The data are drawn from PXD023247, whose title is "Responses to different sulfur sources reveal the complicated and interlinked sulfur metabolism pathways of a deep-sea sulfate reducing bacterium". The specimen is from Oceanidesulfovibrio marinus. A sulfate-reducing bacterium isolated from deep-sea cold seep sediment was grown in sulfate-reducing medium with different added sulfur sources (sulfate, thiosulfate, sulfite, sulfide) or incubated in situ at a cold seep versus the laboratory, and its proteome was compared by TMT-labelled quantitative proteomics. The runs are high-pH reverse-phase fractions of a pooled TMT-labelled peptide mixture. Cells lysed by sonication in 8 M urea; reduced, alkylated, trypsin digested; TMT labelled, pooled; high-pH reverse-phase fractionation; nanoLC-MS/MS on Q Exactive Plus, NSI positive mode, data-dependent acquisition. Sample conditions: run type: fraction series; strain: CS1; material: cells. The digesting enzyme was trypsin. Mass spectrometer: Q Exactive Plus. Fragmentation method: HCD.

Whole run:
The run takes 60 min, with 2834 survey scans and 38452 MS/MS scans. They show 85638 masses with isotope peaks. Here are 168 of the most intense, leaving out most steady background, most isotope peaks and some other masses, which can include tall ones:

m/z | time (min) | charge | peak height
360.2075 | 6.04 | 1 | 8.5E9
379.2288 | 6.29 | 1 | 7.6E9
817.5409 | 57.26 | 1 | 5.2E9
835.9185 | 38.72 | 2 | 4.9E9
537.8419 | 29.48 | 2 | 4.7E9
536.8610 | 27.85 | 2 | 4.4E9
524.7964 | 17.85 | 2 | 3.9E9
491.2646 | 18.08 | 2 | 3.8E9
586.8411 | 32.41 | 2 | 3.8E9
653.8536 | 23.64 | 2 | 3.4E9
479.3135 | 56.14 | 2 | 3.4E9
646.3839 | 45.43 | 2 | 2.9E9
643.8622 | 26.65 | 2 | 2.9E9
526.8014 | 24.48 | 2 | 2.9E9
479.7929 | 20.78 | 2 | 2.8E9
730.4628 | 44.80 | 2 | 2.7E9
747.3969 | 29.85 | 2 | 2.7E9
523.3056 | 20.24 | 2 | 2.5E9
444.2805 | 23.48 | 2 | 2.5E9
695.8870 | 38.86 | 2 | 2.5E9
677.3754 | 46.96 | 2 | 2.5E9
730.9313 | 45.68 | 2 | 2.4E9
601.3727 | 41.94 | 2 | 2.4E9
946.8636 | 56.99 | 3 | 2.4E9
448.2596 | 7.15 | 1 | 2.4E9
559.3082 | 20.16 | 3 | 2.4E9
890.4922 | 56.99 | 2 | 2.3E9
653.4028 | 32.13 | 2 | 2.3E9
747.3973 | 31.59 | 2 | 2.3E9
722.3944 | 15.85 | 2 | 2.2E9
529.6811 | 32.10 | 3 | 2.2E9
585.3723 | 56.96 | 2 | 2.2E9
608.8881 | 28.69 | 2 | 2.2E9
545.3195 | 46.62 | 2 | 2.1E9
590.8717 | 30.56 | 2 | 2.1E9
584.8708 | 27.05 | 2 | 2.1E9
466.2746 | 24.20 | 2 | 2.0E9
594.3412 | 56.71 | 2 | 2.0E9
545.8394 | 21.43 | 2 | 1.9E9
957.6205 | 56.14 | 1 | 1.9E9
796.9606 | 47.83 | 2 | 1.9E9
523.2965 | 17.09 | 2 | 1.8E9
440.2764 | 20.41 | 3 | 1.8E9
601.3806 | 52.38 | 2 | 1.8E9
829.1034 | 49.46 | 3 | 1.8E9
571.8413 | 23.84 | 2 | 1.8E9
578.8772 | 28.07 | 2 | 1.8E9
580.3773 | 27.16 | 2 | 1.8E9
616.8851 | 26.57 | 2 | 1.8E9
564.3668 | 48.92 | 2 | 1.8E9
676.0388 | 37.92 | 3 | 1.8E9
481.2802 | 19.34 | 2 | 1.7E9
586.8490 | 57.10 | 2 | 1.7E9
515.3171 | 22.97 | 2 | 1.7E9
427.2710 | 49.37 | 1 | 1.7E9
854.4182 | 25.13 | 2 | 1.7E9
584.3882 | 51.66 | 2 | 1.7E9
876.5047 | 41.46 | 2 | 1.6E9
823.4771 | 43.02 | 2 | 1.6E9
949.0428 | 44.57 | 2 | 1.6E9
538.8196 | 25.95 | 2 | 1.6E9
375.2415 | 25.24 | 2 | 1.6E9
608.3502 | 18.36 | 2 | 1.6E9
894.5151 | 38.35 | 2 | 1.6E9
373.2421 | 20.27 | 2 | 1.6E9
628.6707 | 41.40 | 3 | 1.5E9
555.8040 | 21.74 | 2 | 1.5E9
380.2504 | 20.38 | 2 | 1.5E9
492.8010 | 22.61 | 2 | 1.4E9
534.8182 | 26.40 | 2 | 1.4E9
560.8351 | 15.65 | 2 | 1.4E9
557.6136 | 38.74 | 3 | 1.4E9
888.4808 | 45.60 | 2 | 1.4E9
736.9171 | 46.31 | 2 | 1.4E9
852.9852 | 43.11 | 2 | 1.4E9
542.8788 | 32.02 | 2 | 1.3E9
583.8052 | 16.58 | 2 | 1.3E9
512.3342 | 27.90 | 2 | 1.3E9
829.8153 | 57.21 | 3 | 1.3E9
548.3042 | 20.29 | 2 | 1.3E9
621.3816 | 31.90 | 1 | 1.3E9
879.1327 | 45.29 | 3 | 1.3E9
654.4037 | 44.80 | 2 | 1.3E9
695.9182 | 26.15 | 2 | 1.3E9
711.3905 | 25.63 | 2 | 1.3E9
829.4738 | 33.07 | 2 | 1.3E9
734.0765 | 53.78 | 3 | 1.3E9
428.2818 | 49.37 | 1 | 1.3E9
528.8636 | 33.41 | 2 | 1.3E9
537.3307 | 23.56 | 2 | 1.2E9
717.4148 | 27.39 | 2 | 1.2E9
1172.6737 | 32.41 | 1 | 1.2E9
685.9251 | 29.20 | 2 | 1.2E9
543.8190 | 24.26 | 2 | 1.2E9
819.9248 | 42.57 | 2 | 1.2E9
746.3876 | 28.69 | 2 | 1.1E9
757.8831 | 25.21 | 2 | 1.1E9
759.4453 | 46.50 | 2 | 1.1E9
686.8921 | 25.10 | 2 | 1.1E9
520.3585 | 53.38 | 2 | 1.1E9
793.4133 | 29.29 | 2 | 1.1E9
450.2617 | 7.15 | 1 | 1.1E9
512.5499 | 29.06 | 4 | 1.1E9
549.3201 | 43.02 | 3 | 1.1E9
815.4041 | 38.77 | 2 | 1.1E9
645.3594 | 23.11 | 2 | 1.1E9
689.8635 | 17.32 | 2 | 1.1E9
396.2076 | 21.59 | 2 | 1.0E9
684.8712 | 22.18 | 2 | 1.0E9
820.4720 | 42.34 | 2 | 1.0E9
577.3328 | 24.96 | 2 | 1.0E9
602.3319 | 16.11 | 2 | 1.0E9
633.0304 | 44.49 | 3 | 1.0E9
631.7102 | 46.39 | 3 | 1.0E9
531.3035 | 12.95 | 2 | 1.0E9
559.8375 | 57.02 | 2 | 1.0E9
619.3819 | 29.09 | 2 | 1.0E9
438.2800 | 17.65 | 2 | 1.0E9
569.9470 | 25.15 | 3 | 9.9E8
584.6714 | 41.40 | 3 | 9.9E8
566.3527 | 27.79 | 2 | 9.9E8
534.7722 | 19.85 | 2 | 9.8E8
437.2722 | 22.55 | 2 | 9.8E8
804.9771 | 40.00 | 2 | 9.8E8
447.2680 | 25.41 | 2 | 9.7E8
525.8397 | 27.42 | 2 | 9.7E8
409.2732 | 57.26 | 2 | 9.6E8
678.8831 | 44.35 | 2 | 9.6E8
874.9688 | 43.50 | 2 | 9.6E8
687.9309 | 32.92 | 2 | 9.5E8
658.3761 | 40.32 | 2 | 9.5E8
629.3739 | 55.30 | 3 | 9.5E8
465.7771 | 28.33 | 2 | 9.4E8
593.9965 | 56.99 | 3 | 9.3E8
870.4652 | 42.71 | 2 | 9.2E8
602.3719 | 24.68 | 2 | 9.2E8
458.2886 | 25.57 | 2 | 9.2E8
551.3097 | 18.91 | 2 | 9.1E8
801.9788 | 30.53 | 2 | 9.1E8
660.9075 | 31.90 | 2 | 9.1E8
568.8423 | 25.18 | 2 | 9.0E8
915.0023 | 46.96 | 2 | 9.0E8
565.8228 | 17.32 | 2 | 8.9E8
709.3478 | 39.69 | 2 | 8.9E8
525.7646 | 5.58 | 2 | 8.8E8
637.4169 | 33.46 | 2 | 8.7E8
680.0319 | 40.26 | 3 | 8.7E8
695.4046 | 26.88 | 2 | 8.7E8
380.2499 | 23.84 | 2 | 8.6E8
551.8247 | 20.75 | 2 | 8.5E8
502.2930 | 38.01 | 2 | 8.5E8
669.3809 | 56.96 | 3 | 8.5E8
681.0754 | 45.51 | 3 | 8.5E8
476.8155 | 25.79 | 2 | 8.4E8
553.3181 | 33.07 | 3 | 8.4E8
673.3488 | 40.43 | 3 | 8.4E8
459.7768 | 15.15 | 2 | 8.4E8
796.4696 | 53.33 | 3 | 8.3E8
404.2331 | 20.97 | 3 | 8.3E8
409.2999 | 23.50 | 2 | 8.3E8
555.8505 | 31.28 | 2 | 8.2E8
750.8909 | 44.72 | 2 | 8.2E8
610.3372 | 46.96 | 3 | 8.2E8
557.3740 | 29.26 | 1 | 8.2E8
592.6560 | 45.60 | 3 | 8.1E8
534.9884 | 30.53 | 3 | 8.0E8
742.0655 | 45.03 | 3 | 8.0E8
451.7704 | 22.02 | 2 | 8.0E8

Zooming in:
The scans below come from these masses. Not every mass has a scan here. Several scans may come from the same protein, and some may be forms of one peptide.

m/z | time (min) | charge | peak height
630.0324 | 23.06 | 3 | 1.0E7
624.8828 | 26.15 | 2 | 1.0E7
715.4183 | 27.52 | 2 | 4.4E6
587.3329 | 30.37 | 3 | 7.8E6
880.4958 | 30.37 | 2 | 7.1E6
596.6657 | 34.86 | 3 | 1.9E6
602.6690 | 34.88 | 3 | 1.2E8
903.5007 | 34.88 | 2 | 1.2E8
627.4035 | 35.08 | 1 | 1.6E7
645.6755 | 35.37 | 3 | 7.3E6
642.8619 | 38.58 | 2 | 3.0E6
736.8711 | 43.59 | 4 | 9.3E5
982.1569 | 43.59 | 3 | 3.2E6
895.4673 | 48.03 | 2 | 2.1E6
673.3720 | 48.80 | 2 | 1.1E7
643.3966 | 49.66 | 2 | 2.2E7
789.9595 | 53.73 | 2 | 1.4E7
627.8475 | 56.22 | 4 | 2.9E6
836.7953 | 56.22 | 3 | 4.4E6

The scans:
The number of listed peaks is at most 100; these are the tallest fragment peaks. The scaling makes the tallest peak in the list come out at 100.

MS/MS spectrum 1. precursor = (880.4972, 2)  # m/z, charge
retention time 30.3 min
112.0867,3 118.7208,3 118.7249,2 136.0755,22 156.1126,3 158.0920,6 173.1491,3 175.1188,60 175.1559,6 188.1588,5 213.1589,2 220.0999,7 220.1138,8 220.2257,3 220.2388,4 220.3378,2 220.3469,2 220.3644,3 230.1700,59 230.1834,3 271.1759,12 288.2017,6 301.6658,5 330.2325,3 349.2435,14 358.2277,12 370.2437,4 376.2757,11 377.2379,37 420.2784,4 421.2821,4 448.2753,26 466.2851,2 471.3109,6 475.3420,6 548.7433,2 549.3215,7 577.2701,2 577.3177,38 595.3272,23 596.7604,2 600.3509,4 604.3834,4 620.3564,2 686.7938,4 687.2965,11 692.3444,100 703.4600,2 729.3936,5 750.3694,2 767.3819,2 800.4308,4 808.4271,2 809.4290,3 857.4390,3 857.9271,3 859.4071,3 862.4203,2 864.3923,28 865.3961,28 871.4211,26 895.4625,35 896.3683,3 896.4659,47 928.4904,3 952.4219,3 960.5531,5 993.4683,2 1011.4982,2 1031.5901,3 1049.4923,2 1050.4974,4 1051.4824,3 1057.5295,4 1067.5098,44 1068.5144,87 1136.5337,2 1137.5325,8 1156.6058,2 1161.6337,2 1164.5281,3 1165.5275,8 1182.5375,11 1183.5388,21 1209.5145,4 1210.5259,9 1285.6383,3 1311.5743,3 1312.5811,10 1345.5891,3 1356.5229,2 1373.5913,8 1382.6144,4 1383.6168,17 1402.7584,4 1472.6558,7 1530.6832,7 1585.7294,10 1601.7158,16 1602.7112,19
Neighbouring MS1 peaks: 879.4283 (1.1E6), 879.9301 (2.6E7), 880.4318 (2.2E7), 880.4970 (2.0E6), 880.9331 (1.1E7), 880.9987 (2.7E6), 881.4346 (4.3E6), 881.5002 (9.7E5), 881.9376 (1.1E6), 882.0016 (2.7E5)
Putative peptide: (tmt)-QLEEAGAEVEVK(tmt) (confidence 0.90)
Peaks accounted for: 230.1700 is tag ion, 330.2325 is a1, 358.2277 is b1, 376.2757 is y1, 471.3109 is b2, 475.3420 is y2, 600.3509 is b3, 604.3834 is y3, 703.4600 is y4, 729.3936 is b4, 800.4308 is b5, 928.4904 is b7, 960.5531 is y7, 1031.5901 is y8, 1057.5295 is b8, 1156.6058 is b9, 1285.6383 is b10, 1402.7584 is y11

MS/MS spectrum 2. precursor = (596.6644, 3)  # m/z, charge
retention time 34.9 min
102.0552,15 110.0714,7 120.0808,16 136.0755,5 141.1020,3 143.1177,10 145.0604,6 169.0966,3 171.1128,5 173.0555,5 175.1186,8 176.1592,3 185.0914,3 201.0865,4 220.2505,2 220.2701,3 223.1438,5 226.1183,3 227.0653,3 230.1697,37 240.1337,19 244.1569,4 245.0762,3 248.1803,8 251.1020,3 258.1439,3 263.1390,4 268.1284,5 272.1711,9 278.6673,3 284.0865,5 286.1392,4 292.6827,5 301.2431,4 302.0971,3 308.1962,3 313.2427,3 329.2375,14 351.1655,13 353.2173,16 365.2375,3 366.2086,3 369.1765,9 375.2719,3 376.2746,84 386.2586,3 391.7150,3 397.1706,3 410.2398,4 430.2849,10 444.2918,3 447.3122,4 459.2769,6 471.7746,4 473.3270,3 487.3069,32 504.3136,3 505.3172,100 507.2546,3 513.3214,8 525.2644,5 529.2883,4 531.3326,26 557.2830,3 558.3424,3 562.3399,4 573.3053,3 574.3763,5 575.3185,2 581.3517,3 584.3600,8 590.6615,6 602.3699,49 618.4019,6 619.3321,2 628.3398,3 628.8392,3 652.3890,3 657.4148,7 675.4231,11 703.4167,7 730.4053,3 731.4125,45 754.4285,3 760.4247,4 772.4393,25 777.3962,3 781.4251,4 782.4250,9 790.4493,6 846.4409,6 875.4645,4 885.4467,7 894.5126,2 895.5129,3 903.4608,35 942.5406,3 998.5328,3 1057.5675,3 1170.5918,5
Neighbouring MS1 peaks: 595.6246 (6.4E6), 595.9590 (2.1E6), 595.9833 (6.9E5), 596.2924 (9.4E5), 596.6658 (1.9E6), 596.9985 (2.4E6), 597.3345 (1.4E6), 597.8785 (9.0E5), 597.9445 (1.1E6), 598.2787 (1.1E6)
Putative peptide: (tmt)-VTTAEN(-nh3)GLDGLEK(tmt) (confidence 0.75)
Peaks accounted for: 102.0552 is Imm-E, 143.1177 is int. GL-CO, 145.0604 is int. DG-CO, 171.1128 is int. GL, 173.0555 is int. DG, 201.0865 is int. AE, 227.0653 is int. EN(-nh3), 230.1697 is tag ion, 244.1569 is y2-H2O^2, 268.1284 is int. N(-nh3)GL, 284.0865 is int. EN(-nh3)G, 286.1392 is int. GLD, 301.2431 is a1, 329.2375 is b1, 376.2746 is y1, 397.1706 is int. EN(-nh3)GL, 430.2849 is b2, 471.7746 is y7-H2O^2, 487.3069 is y2-H2O, 505.3172 is y2, 513.3214 is b3-H2O, 529.2883 is y8^2, 531.3326 is b3, 574.3763 is a4, 584.3600 is b4-H2O, 590.6615 is p-H2O^3, 602.3699 is b4, 618.4019 is y3, 657.4148 is y4-H2O, 675.4231 is y4, 703.4167 is a5, 731.4125 is b5, 772.4393 is y5-H2O, 790.4493 is y5, 885.4467 is b7, 942.5406 is y7-H2O, 998.5328 is b8, 1057.5675 is y8, 1170.5918 is b10

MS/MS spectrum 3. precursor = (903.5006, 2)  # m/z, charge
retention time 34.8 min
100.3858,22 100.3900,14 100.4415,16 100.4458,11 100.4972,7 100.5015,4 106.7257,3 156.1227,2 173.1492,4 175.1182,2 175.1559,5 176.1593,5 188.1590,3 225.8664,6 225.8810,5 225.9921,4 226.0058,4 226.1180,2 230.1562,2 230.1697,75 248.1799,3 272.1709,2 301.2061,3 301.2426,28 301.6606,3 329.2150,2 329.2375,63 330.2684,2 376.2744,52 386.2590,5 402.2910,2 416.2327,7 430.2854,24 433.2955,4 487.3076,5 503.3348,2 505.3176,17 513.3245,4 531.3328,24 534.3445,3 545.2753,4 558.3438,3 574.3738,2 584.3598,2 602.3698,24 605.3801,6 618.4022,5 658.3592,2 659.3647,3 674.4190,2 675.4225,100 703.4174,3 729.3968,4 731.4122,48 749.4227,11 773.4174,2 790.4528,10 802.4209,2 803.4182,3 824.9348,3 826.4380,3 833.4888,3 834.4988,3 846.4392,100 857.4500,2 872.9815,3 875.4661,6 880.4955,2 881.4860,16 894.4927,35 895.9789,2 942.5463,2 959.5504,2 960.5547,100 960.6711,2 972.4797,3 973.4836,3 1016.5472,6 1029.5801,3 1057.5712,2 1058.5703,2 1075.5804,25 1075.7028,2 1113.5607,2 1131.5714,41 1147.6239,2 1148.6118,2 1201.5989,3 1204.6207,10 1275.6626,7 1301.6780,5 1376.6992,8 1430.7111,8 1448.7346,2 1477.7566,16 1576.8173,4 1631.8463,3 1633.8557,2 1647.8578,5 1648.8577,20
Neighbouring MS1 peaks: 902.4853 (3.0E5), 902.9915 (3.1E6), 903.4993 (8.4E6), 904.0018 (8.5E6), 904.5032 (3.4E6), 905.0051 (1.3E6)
Putative peptide: (tmt)-VTTAEN(deam)GLDGLEK(tmt) (confidence 0.99)
Peaks accounted for: 230.1697 is tag ion, 301.2426 is a1, 329.2375 is b1, 376.2744 is y1, 402.2910 is a2, 430.2854 is b2, 487.3076 is y2-H2O, 503.3348 is a3, 505.3176 is y2, 513.3245 is b3-H2O, 531.3328 is b3, 574.3738 is a4, 584.3598 is b4-H2O, 602.3698 is b4, 618.4022 is y3, 675.4225 is y4, 703.4174 is a5, 731.4122 is b5, 773.4174 is y5-NH3, 790.4528 is y5, 846.4392 is b6, 894.4927 is p-H2O^2, 942.5463 is y7-H2O, 960.5547 is y7, 1016.5472 is b8, 1057.5712 is y8-H2O, 1058.5703 is y8-H2O M+1, 1075.5804 is y8, 1113.5607 is b9-H2O, 1131.5714 is b9, 1204.6207 is y9, 1275.6626 is y10, 1301.6780 is b11, 1376.6992 is y11, 1430.7111 is b12, 1477.7566 is y12

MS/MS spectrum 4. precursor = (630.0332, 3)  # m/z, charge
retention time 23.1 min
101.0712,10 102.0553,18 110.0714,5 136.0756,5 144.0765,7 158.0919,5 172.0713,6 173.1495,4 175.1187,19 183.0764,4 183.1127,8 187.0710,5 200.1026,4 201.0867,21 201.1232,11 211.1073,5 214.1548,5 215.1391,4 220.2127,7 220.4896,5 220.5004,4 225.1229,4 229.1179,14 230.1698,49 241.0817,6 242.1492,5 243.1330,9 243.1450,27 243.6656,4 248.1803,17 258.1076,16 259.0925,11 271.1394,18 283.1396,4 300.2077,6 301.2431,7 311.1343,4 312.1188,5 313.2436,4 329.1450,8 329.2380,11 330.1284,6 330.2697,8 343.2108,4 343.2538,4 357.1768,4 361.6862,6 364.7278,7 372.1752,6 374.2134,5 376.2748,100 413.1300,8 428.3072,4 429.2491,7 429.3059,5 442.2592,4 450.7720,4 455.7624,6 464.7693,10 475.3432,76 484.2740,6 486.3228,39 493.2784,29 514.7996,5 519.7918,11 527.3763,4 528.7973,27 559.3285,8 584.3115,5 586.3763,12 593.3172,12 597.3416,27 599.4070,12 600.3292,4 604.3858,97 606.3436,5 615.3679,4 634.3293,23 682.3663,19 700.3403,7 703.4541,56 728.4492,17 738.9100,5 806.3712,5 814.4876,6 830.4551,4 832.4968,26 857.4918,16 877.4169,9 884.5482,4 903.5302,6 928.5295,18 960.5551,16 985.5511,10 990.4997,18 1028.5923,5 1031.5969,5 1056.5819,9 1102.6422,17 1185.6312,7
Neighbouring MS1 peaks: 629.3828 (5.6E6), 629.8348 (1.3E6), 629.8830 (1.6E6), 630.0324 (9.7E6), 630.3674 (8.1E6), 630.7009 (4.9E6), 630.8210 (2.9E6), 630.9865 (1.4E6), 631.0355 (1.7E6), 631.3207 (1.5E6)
Compared with scan 1, the neutral mass is about 128.10 Da heavier. Recurring here: that scan's y1, y2, y3, y4, y7 and y8. Shifted by that mass: scan 1's b1 to 486.3228 (b2 here), b2 to 599.4070 (b3 here), b3 to 728.4492 (b4 here), b4 to 857.4918 (b5 here), b5 to 928.5295 (b6 here).
Putative peptide: K(tmt)QLEEAGAEVEVK(tmt) (confidence 0.98)
Peaks accounted for: 101.0712 is Imm-Q, 102.0553 is Imm-E, 183.0764 is int. EA-H2O, 200.1026 is int. AGA, 201.0867 is int. EA, 201.1232 is int. EV-CO, 211.1073 is int. EV-H2O, 214.1548 is int. QL-CO, 215.1391 is int. LE-CO, 225.1229 is int. LE-H2O, 229.1179 is int. EV, 230.1698 is tag ion, 241.0817 is int. EE-H2O, 242.1492 is int. QL, 243.1330 is int. LE, 243.6656 is b2^2, 258.1076 is int. EAG, 259.0925 is int. EE, 300.2077 is b3^2, 312.1188 is int. EEA-H2O, 329.1450 is int. EAGA, 330.1284 is int. EEA, 330.2697 is a1, 357.1768 is int. GAEV, 364.7278 is b4^2, 372.1752 is int. LEE, 376.2748 is y1, 429.2491 is b5^2, 455.7624 is b6-H2O^2, 464.7693 is b6^2, 475.3432 is y2, 484.2740 is b7-H2O^2, 486.3228 is b2, 493.2784 is b7^2, 519.7918 is b8-H2O^2, 528.7973 is b8^2, 584.3115 is b9-H2O^2, 586.3763 is y3-H2O, 593.3172 is b9^2, 599.4070 is b3, 604.3858 is y3, 703.4541 is y4, 728.4492 is b4, 814.4876 is y5-H2O, 832.4968 is y5, 857.4918 is b5, 903.5302 is y6, 928.5295 is b6, 960.5551 is y7, 985.5511 is b7, 1028.5923 is a8, 1031.5969 is y8, 1056.5819 is b8, 1185.6312 is b9

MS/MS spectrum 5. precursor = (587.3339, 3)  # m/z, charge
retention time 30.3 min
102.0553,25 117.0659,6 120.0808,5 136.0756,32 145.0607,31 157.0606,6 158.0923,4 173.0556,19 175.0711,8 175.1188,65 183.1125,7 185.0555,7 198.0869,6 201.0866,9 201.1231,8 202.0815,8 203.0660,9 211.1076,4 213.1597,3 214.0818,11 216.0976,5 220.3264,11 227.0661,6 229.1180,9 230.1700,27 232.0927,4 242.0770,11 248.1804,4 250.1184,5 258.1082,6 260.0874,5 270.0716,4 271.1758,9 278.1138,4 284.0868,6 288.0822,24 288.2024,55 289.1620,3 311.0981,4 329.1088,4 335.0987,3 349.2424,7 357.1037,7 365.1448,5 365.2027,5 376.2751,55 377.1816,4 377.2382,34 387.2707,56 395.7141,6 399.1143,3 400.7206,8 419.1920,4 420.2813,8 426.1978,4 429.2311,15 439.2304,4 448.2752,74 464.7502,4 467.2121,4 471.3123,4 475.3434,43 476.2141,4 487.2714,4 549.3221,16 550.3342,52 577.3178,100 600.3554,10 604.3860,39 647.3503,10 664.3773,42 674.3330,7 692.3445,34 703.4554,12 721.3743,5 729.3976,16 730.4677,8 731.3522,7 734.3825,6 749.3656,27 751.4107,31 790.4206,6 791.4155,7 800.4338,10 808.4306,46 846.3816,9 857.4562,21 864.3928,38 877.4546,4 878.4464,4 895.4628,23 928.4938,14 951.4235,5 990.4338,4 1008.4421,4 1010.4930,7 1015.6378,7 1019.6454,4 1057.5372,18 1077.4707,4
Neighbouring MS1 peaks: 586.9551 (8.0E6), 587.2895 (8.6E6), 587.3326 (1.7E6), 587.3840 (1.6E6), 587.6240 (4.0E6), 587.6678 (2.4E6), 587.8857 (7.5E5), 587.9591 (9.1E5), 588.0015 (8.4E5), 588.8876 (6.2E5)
The same neutral mass as scan 1, in a different charge state and at about the same time. The peaks in common include that scan's b4, b5, b7, b8, y1, y2, y3 and y4.
Putative peptide: (tmt)-QLEEAGAEVEVK(tmt) (confidence 0.99)
Peaks accounted for: 102.0553 is Imm-E, 230.1700 is tag ion, 376.2751 is y1, 471.3123 is b2, 475.3434 is y2, 600.3554 is b3, 604.3860 is y3, 703.4554 is y4, 729.3976 is b4, 800.4338 is b5, 857.4562 is b6, 928.4938 is b7, 1057.5372 is b8

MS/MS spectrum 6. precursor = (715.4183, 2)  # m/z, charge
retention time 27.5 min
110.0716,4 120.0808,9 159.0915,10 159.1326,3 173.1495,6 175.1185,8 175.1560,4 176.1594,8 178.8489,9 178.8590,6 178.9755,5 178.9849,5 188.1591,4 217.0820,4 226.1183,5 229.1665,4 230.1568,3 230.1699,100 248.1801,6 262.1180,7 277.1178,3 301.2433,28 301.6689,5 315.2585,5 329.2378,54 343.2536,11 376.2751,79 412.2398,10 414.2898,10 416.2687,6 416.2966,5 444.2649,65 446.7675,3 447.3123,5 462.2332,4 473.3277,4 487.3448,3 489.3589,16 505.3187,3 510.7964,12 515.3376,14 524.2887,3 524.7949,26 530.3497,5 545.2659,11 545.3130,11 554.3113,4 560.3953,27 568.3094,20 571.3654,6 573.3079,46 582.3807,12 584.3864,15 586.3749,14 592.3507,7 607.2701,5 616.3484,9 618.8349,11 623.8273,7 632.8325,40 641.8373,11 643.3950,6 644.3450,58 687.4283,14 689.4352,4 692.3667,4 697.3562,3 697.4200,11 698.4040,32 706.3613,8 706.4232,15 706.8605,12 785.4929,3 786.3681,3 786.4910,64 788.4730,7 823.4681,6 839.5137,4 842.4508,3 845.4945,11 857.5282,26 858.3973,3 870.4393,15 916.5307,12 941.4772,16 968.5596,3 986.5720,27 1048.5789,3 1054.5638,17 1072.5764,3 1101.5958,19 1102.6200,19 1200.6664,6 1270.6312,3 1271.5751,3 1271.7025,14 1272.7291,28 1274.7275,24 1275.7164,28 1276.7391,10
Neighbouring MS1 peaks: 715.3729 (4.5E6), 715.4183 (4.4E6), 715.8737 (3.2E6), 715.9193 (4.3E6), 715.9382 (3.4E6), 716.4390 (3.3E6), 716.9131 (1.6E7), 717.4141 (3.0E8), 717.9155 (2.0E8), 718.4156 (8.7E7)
Putative peptide: (tmt)-VDEAPQ(deam)AIK(tmt) (confidence 0.99)
Peaks accounted for: 230.1699 is tag ion, 301.2433 is a1, 329.2378 is b1, 376.2751 is y1, 416.2687 is a2, 444.2649 is b2, 489.3589 is y2, 545.3130 is a3, 560.3953 is y3, 573.3079 is b3, 616.3484 is a4, 644.3450 is b4, 689.4352 is y4, 786.4910 is y5, 857.5282 is y6, 870.4393 is b6, 941.4772 is b7, 968.5596 is y7-H2O, 986.5720 is y7, 1054.5638 is b8, 1101.5958 is y8

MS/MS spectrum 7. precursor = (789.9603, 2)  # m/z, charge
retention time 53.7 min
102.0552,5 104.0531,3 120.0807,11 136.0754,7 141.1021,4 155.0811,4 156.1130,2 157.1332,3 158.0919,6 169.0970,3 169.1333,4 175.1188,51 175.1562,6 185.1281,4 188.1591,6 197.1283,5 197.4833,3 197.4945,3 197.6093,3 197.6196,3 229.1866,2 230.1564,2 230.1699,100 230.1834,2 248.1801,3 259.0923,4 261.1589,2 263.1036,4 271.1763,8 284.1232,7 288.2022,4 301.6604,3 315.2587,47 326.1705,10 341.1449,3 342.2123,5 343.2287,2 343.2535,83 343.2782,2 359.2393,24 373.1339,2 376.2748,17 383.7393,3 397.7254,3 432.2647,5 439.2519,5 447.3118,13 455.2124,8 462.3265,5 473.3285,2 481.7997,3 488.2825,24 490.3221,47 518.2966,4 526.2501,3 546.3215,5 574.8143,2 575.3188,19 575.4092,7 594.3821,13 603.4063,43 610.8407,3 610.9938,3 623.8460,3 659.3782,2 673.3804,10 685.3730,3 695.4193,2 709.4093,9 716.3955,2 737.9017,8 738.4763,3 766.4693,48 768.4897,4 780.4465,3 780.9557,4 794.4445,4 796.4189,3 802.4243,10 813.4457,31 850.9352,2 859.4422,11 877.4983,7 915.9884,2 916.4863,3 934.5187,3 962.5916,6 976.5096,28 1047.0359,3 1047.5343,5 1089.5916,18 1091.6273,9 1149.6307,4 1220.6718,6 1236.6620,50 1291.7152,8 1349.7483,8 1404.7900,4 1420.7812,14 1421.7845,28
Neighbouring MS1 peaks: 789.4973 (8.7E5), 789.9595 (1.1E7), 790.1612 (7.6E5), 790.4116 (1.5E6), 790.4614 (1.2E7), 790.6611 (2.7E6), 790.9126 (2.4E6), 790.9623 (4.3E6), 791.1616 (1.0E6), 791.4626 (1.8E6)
Putative peptide: (tmt)-IFIYPVEEAIR (confidence 0.99)
Peaks accounted for: 102.0552 is Imm-E, 120.0807 is Imm-F, 136.0754 is Imm-Y, 157.1332 is int. AI-CO, 158.0919 is y1-NH3, 169.1333 is int. PV-CO, 175.1188 is y1, 185.1281 is int. AI, 197.1283 is int. PV, 230.1699 is tag ion, 259.0923 is int. EE, 261.1589 is int. FI, 271.1763 is y2-NH3, 288.2022 is y2, 315.2587 is a1, 326.1705 is int. PVE, 342.2123 is y3-NH3, 343.2535 is b1, 359.2393 is y3, 455.2124 is int. PVEE, 462.3265 is a2, 488.2825 is y4, 490.3221 is b2, 526.2501 is int. PVEEA, 575.4092 is a3, 603.4063 is b3, 716.3955 is y6, 738.4763 is a4, 766.4693 is b4, 780.9557 is p-H2O^2, 796.4189 is y7-NH3, 813.4457 is y7, 962.5916 is b6, 976.5096 is y8, 1089.5916 is y9, 1091.6273 is b7, 1220.6718 is b8, 1236.6620 is y10, 1291.7152 is b9, 1404.7900 is b10

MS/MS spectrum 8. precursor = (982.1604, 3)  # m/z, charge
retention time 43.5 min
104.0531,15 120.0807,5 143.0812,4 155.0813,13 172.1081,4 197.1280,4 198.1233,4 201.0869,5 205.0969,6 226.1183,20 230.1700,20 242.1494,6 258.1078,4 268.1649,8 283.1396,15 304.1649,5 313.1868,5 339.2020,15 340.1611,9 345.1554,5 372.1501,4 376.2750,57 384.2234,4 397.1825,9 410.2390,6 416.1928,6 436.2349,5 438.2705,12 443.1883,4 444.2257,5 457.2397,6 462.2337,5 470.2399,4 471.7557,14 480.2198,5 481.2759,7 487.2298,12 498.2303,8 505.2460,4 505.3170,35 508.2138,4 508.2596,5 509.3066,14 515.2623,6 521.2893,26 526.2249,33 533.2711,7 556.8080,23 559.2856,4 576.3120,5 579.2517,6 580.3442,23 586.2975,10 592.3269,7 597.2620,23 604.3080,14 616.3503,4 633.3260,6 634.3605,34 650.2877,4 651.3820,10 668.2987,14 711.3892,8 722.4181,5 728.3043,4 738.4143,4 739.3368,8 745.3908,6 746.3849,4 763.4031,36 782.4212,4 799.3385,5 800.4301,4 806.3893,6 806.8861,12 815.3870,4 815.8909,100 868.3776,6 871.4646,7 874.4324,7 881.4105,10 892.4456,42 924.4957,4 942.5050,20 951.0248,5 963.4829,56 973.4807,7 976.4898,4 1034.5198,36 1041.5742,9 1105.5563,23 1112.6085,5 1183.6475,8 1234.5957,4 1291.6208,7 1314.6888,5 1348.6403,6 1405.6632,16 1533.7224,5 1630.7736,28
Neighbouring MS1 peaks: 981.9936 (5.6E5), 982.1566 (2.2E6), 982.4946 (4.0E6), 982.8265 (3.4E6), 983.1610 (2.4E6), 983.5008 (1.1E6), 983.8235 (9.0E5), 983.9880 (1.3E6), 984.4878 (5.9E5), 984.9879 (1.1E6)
Putative peptide: FGVSAAAPVAAVAAMPGAGGGEAAAEEEEK(tmt) (confidence 0.99)
Peaks accounted for: 104.0531 is Imm-M, 120.0807 is Imm-F, 143.0812 is int. AA, 155.0813 is int. PG, 197.1280 is int. PV, 201.0869 is int. EA, 205.0969 is b2, 226.1183 is int. PGA, 230.1700 is tag ion, 242.1494 is int. VAA, 258.1078 is int. GEA, 268.1649 is int. APV, 283.1396 is int. PGAG, 304.1649 is b3, 313.1868 is int. AAVA, 339.2020 is int. AAPV, 340.1611 is int. PGAGG, 376.2750 is y1, 397.1825 is int. PGAGGG, 438.2705 is int. PVAAV, 444.2257 is b5-H2O, 462.2337 is b5, 505.3170 is y2, 509.3066 is int. PVAAVA, 515.2623 is b6-H2O, 533.2711 is b6, 576.3120 is a7, 586.2975 is b7-H2O, 604.3080 is b7, 616.3503 is y3-H2O, 634.3605 is y3, 745.3908 is y4-H2O, 763.4031 is y4, 782.4212 is b9-H2O, 800.4301 is b9, 806.8861 is y15-H2O^2, 815.8909 is y15^2, 871.4646 is b10, 874.4324 is y5-H2O, 881.4105 is y16^2, 892.4456 is y5, 924.4957 is b11-H2O, 942.5050 is b11, 963.4829 is y6, 1034.5198 is y7, 1041.5742 is b12, 1105.5563 is y8, 1112.6085 is b13, 1183.6475 is b14, 1234.5957 is y9, 1291.6208 is y10, 1314.6888 is b15, 1348.6403 is y11, 1405.6632 is y12, 1533.7224 is y14, 1630.7736 is y15

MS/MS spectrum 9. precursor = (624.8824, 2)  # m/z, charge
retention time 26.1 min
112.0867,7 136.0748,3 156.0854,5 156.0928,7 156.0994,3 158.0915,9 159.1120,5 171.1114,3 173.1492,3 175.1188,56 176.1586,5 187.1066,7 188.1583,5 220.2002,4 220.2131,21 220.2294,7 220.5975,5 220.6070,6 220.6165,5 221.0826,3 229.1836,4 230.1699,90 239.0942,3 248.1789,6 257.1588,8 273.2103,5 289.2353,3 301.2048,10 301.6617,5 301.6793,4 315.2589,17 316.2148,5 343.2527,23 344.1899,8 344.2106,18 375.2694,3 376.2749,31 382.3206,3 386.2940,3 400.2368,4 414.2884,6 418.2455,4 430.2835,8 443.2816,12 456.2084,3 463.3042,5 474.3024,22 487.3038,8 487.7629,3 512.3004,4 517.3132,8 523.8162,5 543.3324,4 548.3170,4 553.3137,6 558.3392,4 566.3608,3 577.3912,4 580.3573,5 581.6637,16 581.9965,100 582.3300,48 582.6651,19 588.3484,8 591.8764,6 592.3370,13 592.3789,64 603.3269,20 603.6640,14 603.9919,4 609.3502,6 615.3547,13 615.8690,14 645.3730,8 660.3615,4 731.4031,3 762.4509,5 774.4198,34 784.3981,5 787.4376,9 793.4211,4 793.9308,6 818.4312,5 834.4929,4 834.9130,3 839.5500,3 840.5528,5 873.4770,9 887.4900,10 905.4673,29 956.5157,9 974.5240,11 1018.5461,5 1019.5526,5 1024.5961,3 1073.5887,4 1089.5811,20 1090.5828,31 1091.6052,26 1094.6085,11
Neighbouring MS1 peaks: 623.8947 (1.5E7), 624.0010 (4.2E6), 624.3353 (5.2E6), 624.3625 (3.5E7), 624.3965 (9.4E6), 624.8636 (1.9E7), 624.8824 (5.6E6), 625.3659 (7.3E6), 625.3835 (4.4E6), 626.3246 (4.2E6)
Putative peptide: no reliable match

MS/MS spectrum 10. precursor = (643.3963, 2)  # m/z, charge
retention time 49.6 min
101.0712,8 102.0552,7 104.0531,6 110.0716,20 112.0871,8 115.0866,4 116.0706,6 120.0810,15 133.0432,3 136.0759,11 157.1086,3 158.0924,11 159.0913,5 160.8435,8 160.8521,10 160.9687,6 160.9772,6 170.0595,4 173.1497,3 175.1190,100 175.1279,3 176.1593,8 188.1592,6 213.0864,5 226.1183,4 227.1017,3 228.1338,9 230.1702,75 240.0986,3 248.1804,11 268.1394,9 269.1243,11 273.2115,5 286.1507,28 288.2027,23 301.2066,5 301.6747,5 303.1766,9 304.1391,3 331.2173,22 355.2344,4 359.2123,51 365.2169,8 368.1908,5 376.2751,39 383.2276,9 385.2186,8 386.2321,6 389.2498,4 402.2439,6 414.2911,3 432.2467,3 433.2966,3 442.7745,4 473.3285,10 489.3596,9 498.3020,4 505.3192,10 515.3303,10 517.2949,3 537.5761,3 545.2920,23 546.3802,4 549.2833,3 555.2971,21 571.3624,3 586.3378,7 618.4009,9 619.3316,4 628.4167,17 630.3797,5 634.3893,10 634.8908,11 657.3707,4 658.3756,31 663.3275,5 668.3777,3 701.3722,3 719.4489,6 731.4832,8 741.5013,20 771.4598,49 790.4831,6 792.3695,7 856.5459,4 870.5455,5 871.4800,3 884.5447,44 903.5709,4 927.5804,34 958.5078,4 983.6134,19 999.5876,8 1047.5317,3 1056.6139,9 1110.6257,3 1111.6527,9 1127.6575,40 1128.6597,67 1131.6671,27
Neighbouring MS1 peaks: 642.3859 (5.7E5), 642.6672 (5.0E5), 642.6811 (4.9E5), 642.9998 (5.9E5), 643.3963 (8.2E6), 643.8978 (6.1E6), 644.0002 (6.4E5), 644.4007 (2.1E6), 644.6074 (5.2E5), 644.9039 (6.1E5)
Putative peptide: (tmt)-EWILLVQR (confidence 0.99)
Peaks accounted for: 101.0712 is Imm-Q, 102.0552 is Imm-E, 112.0871 is Imm-R-NH3, 157.1086 is y1-H2O, 158.0924 is y1-NH3, 159.0913 is Imm-W, 175.1190 is y1, 228.1338 is int. VQ, 230.1702 is tag ion, 286.1507 is y2-NH3, 303.1766 is y2, 331.2173 is a1, 359.2123 is b1, 385.2186 is y3-NH3, 402.2439 is y3, 498.3020 is y4-NH3, 515.3303 is y4, 517.2949 is a2, 545.2920 is b2, 628.4167 is y5, 630.3797 is a3, 634.3893 is p-H2O^2, 634.8908 is p-H2O^2 M+1, 658.3756 is b3, 741.5013 is y6, 771.4598 is b4, 856.5459 is a5, 884.5447 is b5, 927.5804 is y7, 983.6134 is b6

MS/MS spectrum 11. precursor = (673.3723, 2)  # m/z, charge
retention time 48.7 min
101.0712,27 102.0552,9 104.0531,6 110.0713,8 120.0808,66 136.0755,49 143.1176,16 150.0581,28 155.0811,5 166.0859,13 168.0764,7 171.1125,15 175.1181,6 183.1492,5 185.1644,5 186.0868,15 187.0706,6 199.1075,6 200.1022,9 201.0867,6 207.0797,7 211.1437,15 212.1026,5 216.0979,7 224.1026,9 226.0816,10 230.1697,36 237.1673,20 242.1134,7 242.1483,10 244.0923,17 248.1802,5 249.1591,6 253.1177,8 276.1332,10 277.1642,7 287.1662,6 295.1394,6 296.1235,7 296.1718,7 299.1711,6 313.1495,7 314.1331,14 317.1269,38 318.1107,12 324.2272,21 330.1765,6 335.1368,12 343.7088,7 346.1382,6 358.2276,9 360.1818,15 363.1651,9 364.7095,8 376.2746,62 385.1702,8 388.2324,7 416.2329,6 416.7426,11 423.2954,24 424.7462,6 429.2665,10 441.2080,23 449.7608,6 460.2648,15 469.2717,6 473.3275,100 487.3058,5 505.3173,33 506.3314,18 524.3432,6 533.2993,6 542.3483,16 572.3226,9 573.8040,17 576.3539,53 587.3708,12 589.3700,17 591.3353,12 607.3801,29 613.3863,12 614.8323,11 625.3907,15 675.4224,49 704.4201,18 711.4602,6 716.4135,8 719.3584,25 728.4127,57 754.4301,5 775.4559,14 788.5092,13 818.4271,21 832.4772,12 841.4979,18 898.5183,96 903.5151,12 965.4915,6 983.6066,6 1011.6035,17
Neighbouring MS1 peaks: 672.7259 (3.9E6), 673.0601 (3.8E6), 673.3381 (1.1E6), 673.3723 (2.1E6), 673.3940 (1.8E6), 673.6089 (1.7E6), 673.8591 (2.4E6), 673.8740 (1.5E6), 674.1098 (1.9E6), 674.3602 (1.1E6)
Putative peptide: (tmt)-QALADLGIQGM (confidence 0.99)
Peaks accounted for: 101.0712 is Imm-Q, 104.0531 is Imm-M, 150.0581 is y1, 207.0797 is y2, 230.1697 is tag ion, 317.1269 is y3-H2O, 318.1107 is y3-NH3, 335.1368 is y3, 358.2276 is b1, 429.2665 is b2, 524.3432 is b3-H2O, 542.3483 is b3, 613.3863 is b4, 728.4127 is b5, 841.4979 is b6, 898.5183 is b7, 983.6066 is a8, 1011.6035 is b8

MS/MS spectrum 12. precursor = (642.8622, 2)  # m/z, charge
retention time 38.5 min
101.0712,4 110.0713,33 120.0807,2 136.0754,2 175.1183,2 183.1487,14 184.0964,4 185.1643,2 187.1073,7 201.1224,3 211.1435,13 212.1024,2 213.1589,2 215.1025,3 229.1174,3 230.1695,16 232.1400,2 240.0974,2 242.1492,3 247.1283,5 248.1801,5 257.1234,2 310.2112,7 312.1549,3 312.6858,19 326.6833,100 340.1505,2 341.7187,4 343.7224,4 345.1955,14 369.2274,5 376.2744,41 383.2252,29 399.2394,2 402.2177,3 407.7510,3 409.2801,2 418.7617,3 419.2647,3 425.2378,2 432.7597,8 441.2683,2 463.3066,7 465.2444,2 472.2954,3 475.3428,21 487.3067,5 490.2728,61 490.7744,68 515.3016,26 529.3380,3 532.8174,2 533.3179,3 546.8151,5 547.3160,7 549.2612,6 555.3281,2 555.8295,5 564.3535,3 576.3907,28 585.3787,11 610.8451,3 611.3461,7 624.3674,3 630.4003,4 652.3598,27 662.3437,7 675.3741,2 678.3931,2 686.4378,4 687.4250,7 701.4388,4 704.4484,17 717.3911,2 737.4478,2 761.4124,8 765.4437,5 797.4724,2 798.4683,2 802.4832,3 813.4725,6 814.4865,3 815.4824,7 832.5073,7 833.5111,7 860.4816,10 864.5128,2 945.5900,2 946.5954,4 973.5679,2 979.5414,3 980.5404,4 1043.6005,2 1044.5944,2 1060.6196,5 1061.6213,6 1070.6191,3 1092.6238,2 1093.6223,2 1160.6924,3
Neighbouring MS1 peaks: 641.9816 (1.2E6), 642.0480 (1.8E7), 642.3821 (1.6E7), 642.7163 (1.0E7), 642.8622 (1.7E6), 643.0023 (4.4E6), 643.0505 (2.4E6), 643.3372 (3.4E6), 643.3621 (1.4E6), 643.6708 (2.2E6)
Putative peptide: DVPIVVLSTEGR (confidence 0.90)
Peaks accounted for: 175.1183 is y1, 187.1073 is a2, 215.1025 is b2, 232.1400 is y2, 312.1549 is b3, 425.2378 is b4, 549.2612 is y5, 662.3437 is y6, 761.4124 is y7, 860.4816 is y8, 973.5679 is y9, 1070.6191 is y10

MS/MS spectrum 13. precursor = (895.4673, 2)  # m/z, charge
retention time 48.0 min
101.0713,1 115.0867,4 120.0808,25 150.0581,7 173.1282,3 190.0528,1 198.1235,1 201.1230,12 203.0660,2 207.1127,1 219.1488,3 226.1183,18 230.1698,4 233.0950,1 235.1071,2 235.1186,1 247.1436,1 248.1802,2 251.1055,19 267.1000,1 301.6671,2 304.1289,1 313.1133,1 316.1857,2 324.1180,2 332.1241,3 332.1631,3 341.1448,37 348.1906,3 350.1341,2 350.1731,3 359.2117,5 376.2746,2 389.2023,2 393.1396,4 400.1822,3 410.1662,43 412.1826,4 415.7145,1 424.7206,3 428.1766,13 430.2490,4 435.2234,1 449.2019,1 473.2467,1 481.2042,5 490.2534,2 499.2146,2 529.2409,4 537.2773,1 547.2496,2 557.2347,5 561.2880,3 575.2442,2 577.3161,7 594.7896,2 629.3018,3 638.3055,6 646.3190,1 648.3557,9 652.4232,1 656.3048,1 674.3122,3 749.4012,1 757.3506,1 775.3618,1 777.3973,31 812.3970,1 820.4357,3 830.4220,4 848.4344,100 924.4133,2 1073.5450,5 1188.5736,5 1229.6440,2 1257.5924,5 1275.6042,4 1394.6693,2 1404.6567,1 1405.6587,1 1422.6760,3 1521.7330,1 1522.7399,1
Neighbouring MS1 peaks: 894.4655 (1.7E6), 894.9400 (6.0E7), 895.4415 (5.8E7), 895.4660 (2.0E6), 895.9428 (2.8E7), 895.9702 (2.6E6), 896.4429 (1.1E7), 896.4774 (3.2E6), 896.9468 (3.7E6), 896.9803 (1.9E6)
Putative peptide: (tmt)-EMAPMFSDIYK(tmt) (confidence 0.90)
Peaks accounted for: 120.0808 is Imm-F, 230.1698 is tag ion, 359.2117 is b1, 376.2746 is y1, 490.2534 is b2, 561.2880 is b3, 652.4232 is y3, 1229.6440 is y8

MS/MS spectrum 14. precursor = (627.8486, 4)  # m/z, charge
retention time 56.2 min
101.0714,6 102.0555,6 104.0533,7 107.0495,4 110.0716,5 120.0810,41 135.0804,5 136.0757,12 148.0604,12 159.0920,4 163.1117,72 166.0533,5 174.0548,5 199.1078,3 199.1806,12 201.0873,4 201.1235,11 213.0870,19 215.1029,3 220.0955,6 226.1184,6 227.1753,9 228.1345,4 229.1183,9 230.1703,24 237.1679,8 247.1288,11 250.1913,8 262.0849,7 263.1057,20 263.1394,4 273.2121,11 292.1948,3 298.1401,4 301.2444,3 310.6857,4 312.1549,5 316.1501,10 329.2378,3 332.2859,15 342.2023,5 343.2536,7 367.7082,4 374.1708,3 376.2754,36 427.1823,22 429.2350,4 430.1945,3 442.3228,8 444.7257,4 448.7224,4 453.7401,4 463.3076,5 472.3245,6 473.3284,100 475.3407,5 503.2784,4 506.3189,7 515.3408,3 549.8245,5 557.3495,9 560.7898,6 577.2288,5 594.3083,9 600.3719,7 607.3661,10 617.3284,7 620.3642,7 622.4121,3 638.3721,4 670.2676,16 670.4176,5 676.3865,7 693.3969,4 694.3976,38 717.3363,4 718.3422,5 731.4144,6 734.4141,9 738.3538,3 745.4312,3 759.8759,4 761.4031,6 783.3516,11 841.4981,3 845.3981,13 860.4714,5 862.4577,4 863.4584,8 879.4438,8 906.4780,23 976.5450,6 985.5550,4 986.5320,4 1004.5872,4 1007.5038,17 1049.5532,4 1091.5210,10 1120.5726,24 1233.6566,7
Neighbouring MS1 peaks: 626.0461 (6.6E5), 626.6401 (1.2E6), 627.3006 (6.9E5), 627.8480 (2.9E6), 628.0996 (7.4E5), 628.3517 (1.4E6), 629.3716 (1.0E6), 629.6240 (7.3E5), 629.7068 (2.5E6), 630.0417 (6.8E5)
Putative peptide: (tmt)-LYTSPDVDLIISDINM(ox)PK(tmt) (confidence 0.99)
Peaks accounted for: 104.0533 is Imm-M, 136.0757 is Imm-Y, 230.1703 is tag ion, 237.1679 is y2^2, 298.1401 is int. ISD-H2O, 310.6857 is y3^2, 312.1549 is int. PDV, 316.1501 is int. ISD, 342.2023 is int. DLI, 343.2536 is b1, 367.7082 is y4^2, 376.2754 is y1, 427.1823 is int. PDVD, 429.2350 is int. IISD, 430.1945 is int. SDIN, 473.3284 is y2, 506.3189 is b2, 607.3661 is b3, 620.3642 is y3, 676.3865 is b4-H2O, 694.3976 is b4, 734.4141 is y4, 906.4780 is b6, 985.5550 is y7-CH4SO, 1049.5532 is y7, 1120.5726 is b8, 1233.6566 is b9

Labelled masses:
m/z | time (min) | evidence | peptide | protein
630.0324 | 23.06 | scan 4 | K(tmt)QLEEAGAEVEVK(tmt) | rplL
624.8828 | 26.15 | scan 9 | no label | -
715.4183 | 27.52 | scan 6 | (tmt)-VDEAPQ(deam)AIK(tmt) | rplL
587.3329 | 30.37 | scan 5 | (tmt)-QLEEAGAEVEVK(tmt) | rplL
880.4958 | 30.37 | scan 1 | (tmt)-QLEEAGAEVEVK(tmt) | rplL
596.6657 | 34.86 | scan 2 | (tmt)-VTTAEN(-nh3)GLDGLEK(tmt) (uncertain) | Response regulator (A0A6P1ZEL6), if the peptide is right
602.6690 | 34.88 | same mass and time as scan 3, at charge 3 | (tmt)-VTTAEN(deam)GLDGLEK(tmt) | Response regulator (A0A6P1ZEL6)
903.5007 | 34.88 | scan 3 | (tmt)-VTTAEN(deam)GLDGLEK(tmt) | Response regulator (A0A6P1ZEL6)
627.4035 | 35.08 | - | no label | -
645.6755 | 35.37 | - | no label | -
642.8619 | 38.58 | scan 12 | DVPIVVLSTEGR | Response regulator (A0A6P1ZEL6)
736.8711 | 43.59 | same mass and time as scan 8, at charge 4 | FGVSAAAPVAAVAAMPGAGGGEAAAEEEEK(tmt) | rplL
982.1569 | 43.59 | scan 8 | FGVSAAAPVAAVAAMPGAGGGEAAAEEEEK(tmt) | rplL
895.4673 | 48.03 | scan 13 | (tmt)-EMAPMFSDIYK(tmt) | Glycosyltransferase (A0ABX6NGP6)
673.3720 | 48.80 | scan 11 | (tmt)-QALADLGIQGM | P-II family nitrogen regulator (A0ABX6NN74)
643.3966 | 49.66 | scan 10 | (tmt)-EWILLVQR | Glycosyltransferase (A0ABX6NGP6)
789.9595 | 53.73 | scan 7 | (tmt)-IFIYPVEEAIR | P-II family nitrogen regulator (A0ABX6NN74)
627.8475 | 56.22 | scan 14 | (tmt)-LYTSPDVDLIISDINM(ox)PK(tmt) | Response regulator (A0A6P1ZEL6)
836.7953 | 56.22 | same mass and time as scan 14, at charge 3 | (tmt)-LYTSPDVDLIISDINM(ox)PK(tmt) | Response regulator (A0A6P1ZEL6)

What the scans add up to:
- Scans 1, 4, 5, 6 and 8: 4 peptides of Large ribosomal subunit protein bL12 (rplL, A0A6P1ZGX8). These scans cover residues 32-61, 97-105 and 118-130 of its 130 residues.
- Scans 3, 12 and 14: 3 peptides of Response regulator (DQK91_12890, A0A6P1ZEL6). These scans cover residues 29-59 and 77-88 of its 122 residues. Scan 2 may belong here too.
- Scans 7 and 11: 2 peptides of P-II family nitrogen regulator (E8L03_20575, A0ABX6NN74). These scans cover residues 18-28 and 91-101 of its 112 residues.
- Scans 10 and 13: 2 peptides of Glycosyltransferase (E8L03_13080, A0ABX6NGP6). These scans cover residues 159-169 and 215-222 of its 252 residues.